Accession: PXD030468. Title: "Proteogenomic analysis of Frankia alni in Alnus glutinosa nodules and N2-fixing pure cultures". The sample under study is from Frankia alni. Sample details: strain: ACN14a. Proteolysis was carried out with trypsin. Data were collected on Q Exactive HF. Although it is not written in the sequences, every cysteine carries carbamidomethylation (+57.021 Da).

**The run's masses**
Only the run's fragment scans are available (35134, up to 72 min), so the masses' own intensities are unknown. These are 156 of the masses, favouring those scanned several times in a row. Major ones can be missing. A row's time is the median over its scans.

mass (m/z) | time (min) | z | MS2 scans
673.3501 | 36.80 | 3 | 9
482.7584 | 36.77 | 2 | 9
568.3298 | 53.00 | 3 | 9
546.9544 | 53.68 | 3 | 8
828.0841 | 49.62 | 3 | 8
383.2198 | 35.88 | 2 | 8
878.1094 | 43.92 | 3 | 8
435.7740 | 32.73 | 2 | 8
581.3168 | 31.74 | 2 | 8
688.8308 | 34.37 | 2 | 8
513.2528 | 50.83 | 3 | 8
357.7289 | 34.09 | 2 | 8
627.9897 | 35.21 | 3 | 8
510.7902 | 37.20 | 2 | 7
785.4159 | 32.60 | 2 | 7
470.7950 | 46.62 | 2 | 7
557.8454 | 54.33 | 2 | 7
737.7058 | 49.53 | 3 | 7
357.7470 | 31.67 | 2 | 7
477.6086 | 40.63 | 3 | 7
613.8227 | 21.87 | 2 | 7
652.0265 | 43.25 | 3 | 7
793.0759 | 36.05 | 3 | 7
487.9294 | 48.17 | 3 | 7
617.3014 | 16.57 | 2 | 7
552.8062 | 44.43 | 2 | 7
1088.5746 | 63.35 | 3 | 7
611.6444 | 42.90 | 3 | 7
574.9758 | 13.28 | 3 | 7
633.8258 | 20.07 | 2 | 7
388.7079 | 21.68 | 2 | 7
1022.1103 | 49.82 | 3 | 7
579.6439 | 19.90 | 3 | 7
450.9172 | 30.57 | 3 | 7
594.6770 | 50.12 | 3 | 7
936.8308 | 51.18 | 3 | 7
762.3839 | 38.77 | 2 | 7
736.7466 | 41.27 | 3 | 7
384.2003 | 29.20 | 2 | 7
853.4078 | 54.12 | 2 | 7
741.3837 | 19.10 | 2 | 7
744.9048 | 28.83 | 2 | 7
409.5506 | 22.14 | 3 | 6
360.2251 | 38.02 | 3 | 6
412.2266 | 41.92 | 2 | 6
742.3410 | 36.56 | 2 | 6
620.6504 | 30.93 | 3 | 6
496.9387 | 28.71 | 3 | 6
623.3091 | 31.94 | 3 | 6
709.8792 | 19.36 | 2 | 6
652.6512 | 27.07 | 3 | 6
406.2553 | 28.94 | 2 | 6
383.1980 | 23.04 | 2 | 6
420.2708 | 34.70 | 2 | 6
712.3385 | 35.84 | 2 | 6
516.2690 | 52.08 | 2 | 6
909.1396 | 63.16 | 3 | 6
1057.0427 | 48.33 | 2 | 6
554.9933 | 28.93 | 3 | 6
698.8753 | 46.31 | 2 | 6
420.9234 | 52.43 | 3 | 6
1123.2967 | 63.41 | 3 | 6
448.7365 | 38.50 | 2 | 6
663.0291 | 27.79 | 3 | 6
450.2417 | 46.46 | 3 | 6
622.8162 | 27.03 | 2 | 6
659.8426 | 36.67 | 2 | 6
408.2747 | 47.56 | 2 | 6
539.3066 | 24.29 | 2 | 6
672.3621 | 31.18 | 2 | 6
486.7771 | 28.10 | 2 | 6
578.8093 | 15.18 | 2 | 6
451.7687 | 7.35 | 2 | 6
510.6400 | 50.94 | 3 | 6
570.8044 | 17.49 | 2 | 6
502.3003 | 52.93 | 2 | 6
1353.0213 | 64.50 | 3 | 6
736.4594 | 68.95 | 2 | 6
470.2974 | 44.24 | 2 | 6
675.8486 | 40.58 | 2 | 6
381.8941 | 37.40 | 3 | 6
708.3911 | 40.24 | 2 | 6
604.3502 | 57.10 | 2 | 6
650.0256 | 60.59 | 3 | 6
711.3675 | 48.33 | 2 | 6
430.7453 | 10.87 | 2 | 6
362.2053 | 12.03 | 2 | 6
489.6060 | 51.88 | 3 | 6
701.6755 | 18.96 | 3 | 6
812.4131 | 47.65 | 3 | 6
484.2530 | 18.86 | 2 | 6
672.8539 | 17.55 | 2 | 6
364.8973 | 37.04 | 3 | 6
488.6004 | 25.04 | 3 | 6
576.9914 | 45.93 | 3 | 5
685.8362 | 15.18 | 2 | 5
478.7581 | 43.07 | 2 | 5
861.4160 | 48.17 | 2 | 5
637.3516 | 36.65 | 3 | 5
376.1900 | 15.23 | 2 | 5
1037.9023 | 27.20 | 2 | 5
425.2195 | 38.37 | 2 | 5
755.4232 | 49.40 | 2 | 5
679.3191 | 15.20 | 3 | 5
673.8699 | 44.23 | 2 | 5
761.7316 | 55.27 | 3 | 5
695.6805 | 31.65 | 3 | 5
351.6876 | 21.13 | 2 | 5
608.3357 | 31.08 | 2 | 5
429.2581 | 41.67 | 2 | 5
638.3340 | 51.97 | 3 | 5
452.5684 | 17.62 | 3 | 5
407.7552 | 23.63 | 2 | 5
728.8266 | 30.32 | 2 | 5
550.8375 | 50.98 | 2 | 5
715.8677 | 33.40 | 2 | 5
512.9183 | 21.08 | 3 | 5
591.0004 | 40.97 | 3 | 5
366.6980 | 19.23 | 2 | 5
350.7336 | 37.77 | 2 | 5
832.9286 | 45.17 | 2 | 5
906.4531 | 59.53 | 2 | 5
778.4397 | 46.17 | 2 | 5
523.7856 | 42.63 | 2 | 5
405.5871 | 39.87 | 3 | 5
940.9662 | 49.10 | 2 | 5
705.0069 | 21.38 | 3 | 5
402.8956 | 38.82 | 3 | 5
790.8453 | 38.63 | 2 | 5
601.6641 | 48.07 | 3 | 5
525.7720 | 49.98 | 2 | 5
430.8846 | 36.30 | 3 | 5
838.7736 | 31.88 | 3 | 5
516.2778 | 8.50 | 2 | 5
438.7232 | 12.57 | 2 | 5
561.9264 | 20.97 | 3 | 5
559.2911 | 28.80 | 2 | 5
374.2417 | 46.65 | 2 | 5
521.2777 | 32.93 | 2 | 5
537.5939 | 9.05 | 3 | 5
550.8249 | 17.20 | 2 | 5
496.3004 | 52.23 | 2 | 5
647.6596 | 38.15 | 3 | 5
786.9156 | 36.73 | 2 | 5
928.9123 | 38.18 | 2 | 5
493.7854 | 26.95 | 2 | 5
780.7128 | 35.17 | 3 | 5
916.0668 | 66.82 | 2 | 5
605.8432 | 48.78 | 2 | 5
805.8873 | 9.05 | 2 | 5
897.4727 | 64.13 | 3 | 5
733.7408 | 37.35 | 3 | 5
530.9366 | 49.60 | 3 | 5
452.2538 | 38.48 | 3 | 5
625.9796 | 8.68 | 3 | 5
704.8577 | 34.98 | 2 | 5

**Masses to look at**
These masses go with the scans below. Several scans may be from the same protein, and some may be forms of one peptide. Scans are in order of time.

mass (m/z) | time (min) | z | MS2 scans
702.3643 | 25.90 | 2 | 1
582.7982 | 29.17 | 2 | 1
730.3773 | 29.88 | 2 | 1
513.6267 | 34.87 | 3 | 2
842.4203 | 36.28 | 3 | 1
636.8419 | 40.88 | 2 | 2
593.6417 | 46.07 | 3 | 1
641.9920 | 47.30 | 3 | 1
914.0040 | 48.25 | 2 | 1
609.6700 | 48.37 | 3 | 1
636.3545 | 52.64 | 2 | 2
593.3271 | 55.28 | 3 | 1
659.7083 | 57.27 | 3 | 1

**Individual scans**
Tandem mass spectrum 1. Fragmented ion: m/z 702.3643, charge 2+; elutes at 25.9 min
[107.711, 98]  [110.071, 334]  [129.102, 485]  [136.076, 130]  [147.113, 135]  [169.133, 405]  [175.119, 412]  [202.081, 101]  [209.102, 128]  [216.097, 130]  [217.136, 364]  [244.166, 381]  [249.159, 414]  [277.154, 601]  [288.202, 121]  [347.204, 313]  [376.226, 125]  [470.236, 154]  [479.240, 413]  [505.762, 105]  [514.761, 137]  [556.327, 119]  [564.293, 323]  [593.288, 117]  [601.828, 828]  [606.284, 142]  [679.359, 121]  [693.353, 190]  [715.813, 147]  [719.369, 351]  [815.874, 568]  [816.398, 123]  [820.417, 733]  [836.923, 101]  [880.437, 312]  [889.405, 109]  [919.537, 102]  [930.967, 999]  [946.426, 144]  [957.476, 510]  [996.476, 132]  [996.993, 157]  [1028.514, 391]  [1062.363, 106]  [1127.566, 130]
Ranking:
1) YLVAHTLSGDTAR: confident
Protein: Pyruvate kinase (pykA, Q0RH54)
Labelled peaks: {"110.071": "H immonium", "136.076": "Y immonium", "175.119": "y1", "209.102": "AH internal", "249.159": "a2", "277.154": "b2", "347.204": "y3", "376.226": "b3", "470.236": "y9-H2O++", "479.240": "y9++", "514.761": "y10++", "564.293": "y11++", "606.284": "y6", "719.369": "y7", "820.417": "y8", "957.476": "y9", "1028.514": "y10"}

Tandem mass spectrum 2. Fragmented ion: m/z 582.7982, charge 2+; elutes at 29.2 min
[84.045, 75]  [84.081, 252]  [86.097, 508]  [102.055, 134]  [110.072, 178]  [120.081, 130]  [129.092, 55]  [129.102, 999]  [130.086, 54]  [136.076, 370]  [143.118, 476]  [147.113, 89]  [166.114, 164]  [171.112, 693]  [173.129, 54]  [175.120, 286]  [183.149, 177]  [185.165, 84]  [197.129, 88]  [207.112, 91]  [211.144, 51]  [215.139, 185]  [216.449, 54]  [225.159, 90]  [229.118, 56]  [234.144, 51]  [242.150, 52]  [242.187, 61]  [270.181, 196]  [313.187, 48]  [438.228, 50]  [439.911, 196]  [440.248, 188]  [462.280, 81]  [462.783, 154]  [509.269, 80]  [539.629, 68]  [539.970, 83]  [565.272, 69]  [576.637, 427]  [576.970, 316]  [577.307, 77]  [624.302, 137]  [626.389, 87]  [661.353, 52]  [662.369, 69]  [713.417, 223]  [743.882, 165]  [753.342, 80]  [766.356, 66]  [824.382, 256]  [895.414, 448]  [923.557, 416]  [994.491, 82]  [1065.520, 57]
Ranking:
1) VAVAAEDAGFSK: confident
Protein: Monooxygenase (FRAAL3435, Q0RK79)
Labelled peaks: {"84.045": "E-H2O immonium", "84.081": "K-NH3 immonium", "102.055": "E immonium", "120.081": "F immonium", "129.102": "y1-H2O", "130.086": "y1-NH3", "143.118": "a2", "147.113": "y1", "171.112": "b2", "234.144": "y2", "242.150": "AVA internal", "242.187": "a3", "270.181": "b3", "313.187": "AVAA internal", "438.228": "y4", "509.269": "y5", "624.302": "y6", "753.342": "y7", "824.382": "y8", "895.414": "y9", "994.491": "y10", "1065.520": "y11"}

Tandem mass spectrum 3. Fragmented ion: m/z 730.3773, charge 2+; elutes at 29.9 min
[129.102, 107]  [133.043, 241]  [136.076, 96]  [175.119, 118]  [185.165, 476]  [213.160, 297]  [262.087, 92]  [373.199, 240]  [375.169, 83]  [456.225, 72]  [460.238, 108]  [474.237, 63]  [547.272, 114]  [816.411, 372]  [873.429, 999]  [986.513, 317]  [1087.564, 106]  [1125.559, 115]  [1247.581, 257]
Ranking:
1) IVCTLGPATSSPEK: confident
Protein: Pyruvate kinase (pykA, Q0RH54)
Labelled peaks: {"129.102": "y1-H2O", "133.043": "C(cam) immonium", "185.165": "a2", "213.160": "b2", "262.087": "CT internal", "375.169": "CTL internal", "456.225": "b4-H2O", "460.238": "y4", "474.237": "b4", "547.272": "y5", "816.411": "y8", "873.429": "y9", "986.513": "y10", "1247.581": "y12"}

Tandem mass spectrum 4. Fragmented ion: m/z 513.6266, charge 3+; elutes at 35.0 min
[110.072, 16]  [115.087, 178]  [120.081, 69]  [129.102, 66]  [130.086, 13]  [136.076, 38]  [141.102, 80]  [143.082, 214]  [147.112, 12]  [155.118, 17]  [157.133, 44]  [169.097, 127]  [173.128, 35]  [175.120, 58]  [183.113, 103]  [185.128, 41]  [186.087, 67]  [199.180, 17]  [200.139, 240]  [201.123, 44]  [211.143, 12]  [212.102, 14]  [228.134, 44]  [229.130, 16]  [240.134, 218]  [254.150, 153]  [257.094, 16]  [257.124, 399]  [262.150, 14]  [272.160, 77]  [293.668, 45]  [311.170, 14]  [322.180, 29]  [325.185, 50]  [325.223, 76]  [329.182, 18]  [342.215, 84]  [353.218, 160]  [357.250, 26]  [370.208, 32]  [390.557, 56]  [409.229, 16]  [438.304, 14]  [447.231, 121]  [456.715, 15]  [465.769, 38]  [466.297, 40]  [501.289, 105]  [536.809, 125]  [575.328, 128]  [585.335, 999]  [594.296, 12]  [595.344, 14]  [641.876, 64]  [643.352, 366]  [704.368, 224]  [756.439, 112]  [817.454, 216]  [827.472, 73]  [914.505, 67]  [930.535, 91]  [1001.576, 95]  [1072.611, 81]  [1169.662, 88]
Ranking: not identified

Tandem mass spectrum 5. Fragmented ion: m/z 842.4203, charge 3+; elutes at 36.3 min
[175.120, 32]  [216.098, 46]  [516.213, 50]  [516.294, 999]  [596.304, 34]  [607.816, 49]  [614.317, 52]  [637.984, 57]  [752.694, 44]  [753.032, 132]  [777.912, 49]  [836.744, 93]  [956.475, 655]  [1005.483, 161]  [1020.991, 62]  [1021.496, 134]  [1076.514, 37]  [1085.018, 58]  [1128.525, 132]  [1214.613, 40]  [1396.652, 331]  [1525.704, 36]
Ranking: unidentified

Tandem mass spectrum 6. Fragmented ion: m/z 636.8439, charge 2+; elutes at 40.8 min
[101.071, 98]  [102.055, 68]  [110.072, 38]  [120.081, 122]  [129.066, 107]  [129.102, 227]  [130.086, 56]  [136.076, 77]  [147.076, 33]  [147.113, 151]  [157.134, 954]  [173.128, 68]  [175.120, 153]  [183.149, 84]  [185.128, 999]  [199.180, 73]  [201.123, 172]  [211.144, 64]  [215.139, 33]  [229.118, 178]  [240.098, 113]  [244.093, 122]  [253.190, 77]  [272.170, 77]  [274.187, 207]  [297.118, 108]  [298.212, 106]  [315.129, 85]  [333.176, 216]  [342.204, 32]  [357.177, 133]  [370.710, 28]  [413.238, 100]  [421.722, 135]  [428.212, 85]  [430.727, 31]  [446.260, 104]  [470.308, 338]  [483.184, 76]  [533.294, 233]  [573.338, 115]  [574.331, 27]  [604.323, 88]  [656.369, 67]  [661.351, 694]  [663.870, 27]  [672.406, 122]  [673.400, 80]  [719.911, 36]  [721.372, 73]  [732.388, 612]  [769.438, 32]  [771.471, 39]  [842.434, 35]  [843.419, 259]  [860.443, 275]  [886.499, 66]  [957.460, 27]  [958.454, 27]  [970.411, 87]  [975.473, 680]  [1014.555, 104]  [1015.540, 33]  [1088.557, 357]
Ranking:
1) ALLDQAGASLGEK: confident
Protein: Elongation factor Ts (tsf, Q0RDQ5)
Labelled peaks: {"101.071": "Q immonium", "102.055": "E immonium", "129.066": "AG internal", "129.102": "y1-H2O", "130.086": "y1-NH3", "147.113": "y1", "157.134": "a2", "173.128": "SL-CO internal", "185.128": "b2", "201.123": "SL internal", "229.118": "LD internal", "244.093": "DQ internal", "298.212": "b3", "315.129": "DQA internal", "333.176": "y3", "342.204": "LLD internal", "357.177": "LDQ internal", "413.238": "b4", "421.722": "y9-H2O++", "428.212": "LDQA internal", "430.727": "y9++", "446.260": "y4", "533.294": "y5", "661.351": "y7", "732.388": "y8", "842.434": "y9-H2O", "843.419": "y9-NH3", "860.443": "y9", "957.460": "y10-H2O", "958.454": "y10-NH3", "975.473": "y10", "1088.557": "y11"}

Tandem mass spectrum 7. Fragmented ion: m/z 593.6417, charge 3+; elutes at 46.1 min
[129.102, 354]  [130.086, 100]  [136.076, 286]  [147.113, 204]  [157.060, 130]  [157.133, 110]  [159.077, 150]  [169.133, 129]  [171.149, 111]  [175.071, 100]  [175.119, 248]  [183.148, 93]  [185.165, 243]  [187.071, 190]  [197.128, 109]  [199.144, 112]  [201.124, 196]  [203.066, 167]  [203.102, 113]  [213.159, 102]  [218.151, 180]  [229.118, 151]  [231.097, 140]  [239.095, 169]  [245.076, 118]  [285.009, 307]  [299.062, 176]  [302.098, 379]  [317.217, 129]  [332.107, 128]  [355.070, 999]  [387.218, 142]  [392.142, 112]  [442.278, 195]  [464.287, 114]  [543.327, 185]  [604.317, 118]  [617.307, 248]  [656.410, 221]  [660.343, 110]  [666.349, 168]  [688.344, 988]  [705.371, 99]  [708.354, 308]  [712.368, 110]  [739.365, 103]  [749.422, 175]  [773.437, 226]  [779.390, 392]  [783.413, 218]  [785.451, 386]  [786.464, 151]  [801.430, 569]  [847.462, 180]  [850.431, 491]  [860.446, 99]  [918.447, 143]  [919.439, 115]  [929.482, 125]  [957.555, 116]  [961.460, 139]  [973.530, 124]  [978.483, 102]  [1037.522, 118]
Ranking:
1) MTRVEALQAADEFVAK: confident
Protein: Uncharacterized protein (FRAAL0068, Q0RUI9)
Labelled peaks: {"129.102": "y1-H2O", "130.086": "y1-NH3", "147.113": "y1", "201.124": "y2-NH3", "218.151": "y2", "317.217": "y3", "392.142": "DEF internal", "464.287": "y4", "617.307": "b5", "688.344": "b6", "708.354": "y6", "773.437": "a7", "779.390": "y7", "783.413": "b7-H2O", "801.430": "b7", "850.431": "y8", "929.482": "b8", "961.460": "y9-NH3", "978.483": "y9"}

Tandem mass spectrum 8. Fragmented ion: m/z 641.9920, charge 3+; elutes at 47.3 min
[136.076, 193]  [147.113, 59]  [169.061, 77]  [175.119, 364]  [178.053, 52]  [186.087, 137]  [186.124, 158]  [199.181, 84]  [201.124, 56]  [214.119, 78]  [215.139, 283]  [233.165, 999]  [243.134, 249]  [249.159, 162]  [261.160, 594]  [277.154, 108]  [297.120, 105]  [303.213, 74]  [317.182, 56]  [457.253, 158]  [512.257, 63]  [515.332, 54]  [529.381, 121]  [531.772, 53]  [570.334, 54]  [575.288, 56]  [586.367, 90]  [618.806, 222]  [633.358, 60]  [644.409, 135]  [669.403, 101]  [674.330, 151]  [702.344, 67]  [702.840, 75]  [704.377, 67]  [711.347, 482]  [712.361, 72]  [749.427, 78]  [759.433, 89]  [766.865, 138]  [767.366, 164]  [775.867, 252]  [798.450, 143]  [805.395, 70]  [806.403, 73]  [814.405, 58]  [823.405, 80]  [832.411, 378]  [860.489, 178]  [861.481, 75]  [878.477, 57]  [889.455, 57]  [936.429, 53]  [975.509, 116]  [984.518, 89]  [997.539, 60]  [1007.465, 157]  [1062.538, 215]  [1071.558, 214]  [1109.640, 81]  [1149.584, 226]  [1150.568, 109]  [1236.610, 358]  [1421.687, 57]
Ranking:
1) FLLEGQSSSDTDDLLKR: confident
Protein: Uncharacterized protein (FRAAL0068, Q0RUI9)
Labelled peaks: {"175.119": "y1", "186.087": "GQ internal", "215.139": "LE-CO internal", "233.165": "a2", "243.134": "LE internal", "261.160": "b2", "303.213": "y2", "529.381": "y4", "531.772": "y9++", "575.288": "y10++", "618.806": "y11++", "644.409": "y5", "702.344": "y13-H2O++", "702.840": "y13-NH3++", "711.347": "y13++", "759.433": "y6", "766.865": "y14-H2O++", "767.366": "y14-H2O++ 13C", "775.867": "y14++", "823.405": "y15-H2O++", "832.411": "y15++", "860.489": "y7", "975.509": "y8", "1062.538": "y9", "1149.584": "y10", "1236.610": "y11", "1421.687": "y13"}

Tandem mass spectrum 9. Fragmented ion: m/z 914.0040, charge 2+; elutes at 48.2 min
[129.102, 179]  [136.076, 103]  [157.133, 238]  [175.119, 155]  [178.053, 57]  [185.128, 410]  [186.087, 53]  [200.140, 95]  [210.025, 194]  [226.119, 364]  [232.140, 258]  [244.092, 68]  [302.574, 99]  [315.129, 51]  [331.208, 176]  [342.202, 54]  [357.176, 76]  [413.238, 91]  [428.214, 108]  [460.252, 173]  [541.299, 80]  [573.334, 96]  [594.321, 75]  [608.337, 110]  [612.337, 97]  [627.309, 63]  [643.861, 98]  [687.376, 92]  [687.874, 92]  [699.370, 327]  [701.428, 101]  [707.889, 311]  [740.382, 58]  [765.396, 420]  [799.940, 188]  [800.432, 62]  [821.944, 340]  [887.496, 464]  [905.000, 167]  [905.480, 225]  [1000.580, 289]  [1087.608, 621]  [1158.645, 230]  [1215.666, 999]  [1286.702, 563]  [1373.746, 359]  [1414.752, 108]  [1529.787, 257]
Relative to scan 6, the neutral mass is about 554.32 Da heavier. Recurring here: scan 6's b2 and b4. Moved by the same mass: scan 6's y1 to 701.428 (y6 here), y3 to 887.496 (y8 here), y4 to 1000.580 (y9 here), y5 to 1087.608 (y10 here), y7 to 1215.666 (y12 here).
Ranking:
1) ALLDQAGASLGEKIEVGR: confident
Protein: Elongation factor Ts (tsf, Q0RDQ5)
Labelled peaks: {"157.133": "a2", "175.119": "y1", "185.128": "b2", "232.140": "y2", "244.092": "DQ internal", "315.129": "DQA internal", "331.208": "y3", "342.202": "LLD internal", "357.176": "LDQ internal", "413.238": "b4", "428.214": "LDQA internal", "460.252": "y4", "541.299": "b5", "573.334": "y5", "594.321": "b6-H2O", "608.337": "y12++", "612.337": "b6", "643.861": "y13++", "699.370": "y14-NH3++", "701.428": "y6", "707.889": "y14++", "740.382": "b8", "765.396": "y15++", "821.944": "y16++", "887.496": "y8", "905.000": "precursor-H2O++", "905.480": "precursor-NH3++", "1000.580": "y9", "1087.608": "y10", "1158.645": "y11", "1215.666": "y12", "1286.702": "y13", "1414.752": "y14", "1529.787": "y15"}

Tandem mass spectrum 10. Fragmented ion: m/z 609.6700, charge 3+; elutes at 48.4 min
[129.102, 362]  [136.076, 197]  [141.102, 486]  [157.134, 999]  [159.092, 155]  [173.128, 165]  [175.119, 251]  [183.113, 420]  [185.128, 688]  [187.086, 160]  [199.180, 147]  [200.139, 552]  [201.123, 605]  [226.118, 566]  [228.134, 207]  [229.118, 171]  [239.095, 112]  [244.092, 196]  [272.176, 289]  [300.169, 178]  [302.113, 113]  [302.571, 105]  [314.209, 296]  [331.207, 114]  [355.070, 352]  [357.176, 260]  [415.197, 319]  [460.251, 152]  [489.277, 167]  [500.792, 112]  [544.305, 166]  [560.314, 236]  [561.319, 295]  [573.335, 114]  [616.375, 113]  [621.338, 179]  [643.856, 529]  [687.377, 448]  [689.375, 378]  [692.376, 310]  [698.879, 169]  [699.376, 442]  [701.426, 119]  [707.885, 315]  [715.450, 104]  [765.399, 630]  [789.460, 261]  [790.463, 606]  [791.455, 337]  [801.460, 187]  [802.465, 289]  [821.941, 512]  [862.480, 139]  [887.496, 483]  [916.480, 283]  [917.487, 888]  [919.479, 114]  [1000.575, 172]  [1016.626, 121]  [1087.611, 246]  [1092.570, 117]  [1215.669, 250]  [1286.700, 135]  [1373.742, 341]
Same neutral mass as scan 9, at another charge and at about the same time. Recurring here: scan 9's y9, y10, y12, y13, y13++, y14++, y15++ and y16++.
Ranking:
1) ALLDQAGASLGEKIEVGR: confident
Protein: Elongation factor Ts (tsf, Q0RDQ5)
Labelled peaks: {"157.134": "a2", "175.119": "y1", "185.128": "b2", "331.207": "y3", "357.176": "LDQ internal", "460.251": "y4", "500.792": "y9++", "544.305": "y10++", "573.335": "y5", "643.856": "y13++", "698.879": "y14-H2O++", "699.376": "y14-NH3++", "701.426": "y6", "707.885": "y14++", "765.399": "y15++", "821.941": "y16++", "887.496": "y8", "1000.575": "y9", "1087.611": "y10", "1215.669": "y12", "1286.700": "y13"}

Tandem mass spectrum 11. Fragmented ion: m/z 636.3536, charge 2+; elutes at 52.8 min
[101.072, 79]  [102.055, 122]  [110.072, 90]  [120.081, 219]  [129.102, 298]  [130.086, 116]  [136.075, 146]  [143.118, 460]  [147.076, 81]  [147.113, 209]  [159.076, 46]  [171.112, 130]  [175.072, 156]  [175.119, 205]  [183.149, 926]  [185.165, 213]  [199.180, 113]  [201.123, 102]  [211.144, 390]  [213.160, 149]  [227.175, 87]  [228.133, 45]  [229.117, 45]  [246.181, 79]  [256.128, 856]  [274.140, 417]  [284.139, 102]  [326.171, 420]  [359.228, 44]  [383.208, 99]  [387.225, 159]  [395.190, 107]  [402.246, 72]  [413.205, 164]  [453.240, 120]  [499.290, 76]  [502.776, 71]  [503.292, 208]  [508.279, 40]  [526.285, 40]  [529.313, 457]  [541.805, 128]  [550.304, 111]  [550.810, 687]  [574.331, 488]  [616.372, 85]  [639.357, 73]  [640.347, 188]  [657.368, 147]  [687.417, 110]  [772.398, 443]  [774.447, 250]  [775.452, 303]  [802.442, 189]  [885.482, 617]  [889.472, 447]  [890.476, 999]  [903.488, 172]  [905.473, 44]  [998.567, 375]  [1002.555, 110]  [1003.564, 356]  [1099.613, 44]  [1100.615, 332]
Ranking:
1) SSVLLDQPWVK: confident
Protein: Elongation factor Ts (tsf, Q0RDQ5)
Labelled peaks: {"101.072": "Q immonium", "129.102": "y1-H2O", "130.086": "y1-NH3", "147.076": "a2", "147.113": "y1", "175.072": "b2", "246.181": "y2", "256.128": "b3-H2O", "274.140": "b3", "359.228": "a4", "383.208": "PWV internal", "387.225": "b4", "529.313": "y4", "640.347": "y5-NH3", "657.368": "y5", "772.398": "y6", "885.482": "y7", "998.567": "y8"}
Probable co-eluting peptide: GIPLDSIATLNR/2 at m/z 635.36, with b2 171.112, y1 175.119, y3 402.246, y4 503.292, y5 574.331, y6 687.417, y7 774.447, y8 889.472, y9 1002.555, y10 1099.613

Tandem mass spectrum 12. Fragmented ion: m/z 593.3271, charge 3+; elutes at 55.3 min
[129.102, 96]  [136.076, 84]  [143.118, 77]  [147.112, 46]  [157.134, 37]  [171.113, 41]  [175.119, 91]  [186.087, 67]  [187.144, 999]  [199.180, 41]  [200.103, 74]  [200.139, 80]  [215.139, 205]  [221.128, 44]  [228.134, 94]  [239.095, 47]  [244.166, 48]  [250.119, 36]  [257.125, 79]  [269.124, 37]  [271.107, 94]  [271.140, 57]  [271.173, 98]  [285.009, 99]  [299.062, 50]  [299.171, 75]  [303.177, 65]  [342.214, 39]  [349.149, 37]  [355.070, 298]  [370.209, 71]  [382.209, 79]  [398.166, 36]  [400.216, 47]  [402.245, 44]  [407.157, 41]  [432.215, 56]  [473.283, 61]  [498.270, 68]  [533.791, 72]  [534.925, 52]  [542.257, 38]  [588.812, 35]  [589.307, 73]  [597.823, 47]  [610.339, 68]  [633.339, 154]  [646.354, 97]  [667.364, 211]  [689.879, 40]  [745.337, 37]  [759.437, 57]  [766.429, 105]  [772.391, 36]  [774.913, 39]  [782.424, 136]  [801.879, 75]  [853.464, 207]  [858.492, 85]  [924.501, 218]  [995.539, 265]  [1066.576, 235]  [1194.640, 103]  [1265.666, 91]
Ranking:
1) TLGGAIAQAAASVGHAVGAR: confident
Protein: Pyruvate kinase (pykA, Q0RH54)
Labelled peaks: {"143.118": "LG-CO internal", "171.113": "LG internal", "175.119": "y1", "186.087": "GGA internal", "187.144": "a2", "200.103": "AQ internal", "215.139": "b2", "228.134": "LGG internal", "244.166": "a3", "271.140": "AQA internal", "299.171": "LGGA internal", "303.177": "y3", "382.209": "b5-H2O", "400.216": "b5", "402.245": "y4", "473.283": "y5", "498.270": "y11++", "533.791": "y12++", "588.812": "y13-H2O++", "589.307": "y13-NH3++", "597.823": "y13++", "610.339": "y6", "633.339": "y14++", "667.364": "y7", "689.879": "y15++", "766.429": "y8", "782.424": "y18++", "853.464": "y9", "924.501": "y10", "995.539": "y11", "1066.576": "y12", "1194.640": "y13", "1265.666": "y14"}

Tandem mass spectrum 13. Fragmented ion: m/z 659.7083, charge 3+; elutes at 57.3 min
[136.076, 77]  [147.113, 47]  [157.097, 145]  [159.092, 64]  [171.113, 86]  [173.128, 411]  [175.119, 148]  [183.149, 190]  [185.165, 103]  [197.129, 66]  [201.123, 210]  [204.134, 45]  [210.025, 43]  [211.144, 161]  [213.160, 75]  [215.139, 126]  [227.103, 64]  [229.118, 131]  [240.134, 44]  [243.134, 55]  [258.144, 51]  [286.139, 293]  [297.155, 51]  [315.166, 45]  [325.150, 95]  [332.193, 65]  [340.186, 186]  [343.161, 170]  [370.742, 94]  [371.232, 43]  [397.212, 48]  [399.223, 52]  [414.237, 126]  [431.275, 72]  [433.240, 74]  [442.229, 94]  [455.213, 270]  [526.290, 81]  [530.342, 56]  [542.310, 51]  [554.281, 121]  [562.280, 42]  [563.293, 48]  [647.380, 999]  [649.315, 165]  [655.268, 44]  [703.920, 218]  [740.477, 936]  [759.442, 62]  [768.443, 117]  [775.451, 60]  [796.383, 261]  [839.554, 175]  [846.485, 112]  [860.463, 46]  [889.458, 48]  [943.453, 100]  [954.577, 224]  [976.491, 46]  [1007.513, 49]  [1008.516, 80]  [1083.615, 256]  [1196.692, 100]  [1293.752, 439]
Ranking:
1) GDLGVELPLEDVPLVQKR: confident
Protein: Pyruvate kinase (pykA, Q0RH54)
Labelled peaks: {"157.097": "GV internal", "171.113": "LG internal", "175.119": "y1", "183.149": "LP-CO internal", "185.165": "LV-CO internal", "197.129": "VP internal", "211.144": "LP internal", "213.160": "LV internal", "215.139": "EL-CO internal", "229.118": "DL internal", "243.134": "EL internal", "258.144": "a3", "286.139": "b3", "325.150": "b4-H2O", "340.186": "ELP internal", "343.161": "b4", "370.742": "y6++", "399.223": "LGVE internal", "414.237": "a5", "431.275": "y3", "442.229": "b5", "455.213": "PLED internal", "530.342": "y4", "542.310": "y9++", "554.281": "PLEDV internal", "647.380": "y11++", "703.920": "y12++", "740.477": "y6", "759.442": "y13-H2O++", "768.443": "y13++", "839.554": "y7", "846.485": "y15++", "954.577": "y8", "1083.615": "y9", "1196.692": "y10", "1293.752": "y11"}
Probable co-eluting peptide: TVGGGDDAFNTFFSETGAGK/3 at m/z 659.97, with y1 147.113, b2 201.123, y2 204.134, b4 315.166, y4 332.193, y5 433.240, y6 562.280, y7 649.315, y8 796.383, y9 943.453

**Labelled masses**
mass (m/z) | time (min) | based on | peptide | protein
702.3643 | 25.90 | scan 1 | YLVAHTLSGDTAR | pykA
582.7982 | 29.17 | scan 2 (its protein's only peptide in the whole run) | VAVAAEDAGFSK | Monooxygenase (Q0RK79) (rests on one peptide)
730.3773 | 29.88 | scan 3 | IVCTLGPATSSPEK | pykA
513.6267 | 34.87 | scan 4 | not assigned | -
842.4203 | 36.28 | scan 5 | not assigned | -
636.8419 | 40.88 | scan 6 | ALLDQAGASLGEK | tsf
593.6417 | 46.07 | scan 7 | MTRVEALQAADEFVAK | Uncharacterized protein (Q0RUI9)
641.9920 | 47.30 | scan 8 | FLLEGQSSSDTDDLLKR | Uncharacterized protein (Q0RUI9)
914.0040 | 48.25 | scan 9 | ALLDQAGASLGEKIEVGR | tsf
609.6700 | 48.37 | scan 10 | ALLDQAGASLGEKIEVGR | tsf
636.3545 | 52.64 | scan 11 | SSVLLDQPWVK | tsf
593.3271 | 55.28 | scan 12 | TLGGAIAQAAASVGHAVGAR | pykA
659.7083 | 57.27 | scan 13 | GDLGVELPLEDVPLVQKR | pykA

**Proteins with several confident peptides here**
- Scans 1, 3, 12 and 13: 4 peptides of Pyruvate kinase (pykA, Q0RH54). These scans cover residues 9-22, 245-262 and 351-383 of its 473 residues.
- Scans 6, 9, 10 and 11: 3 peptides of Elongation factor Ts (tsf, Q0RDQ5). These scans cover residues 160-170 and 178-195 of its 204 residues.
- Scans 7 and 8: 2 peptides of Uncharacterized protein (FRAAL0068, Q0RUI9). These scans cover residues 1-16 and 46-62 of its 78 residues.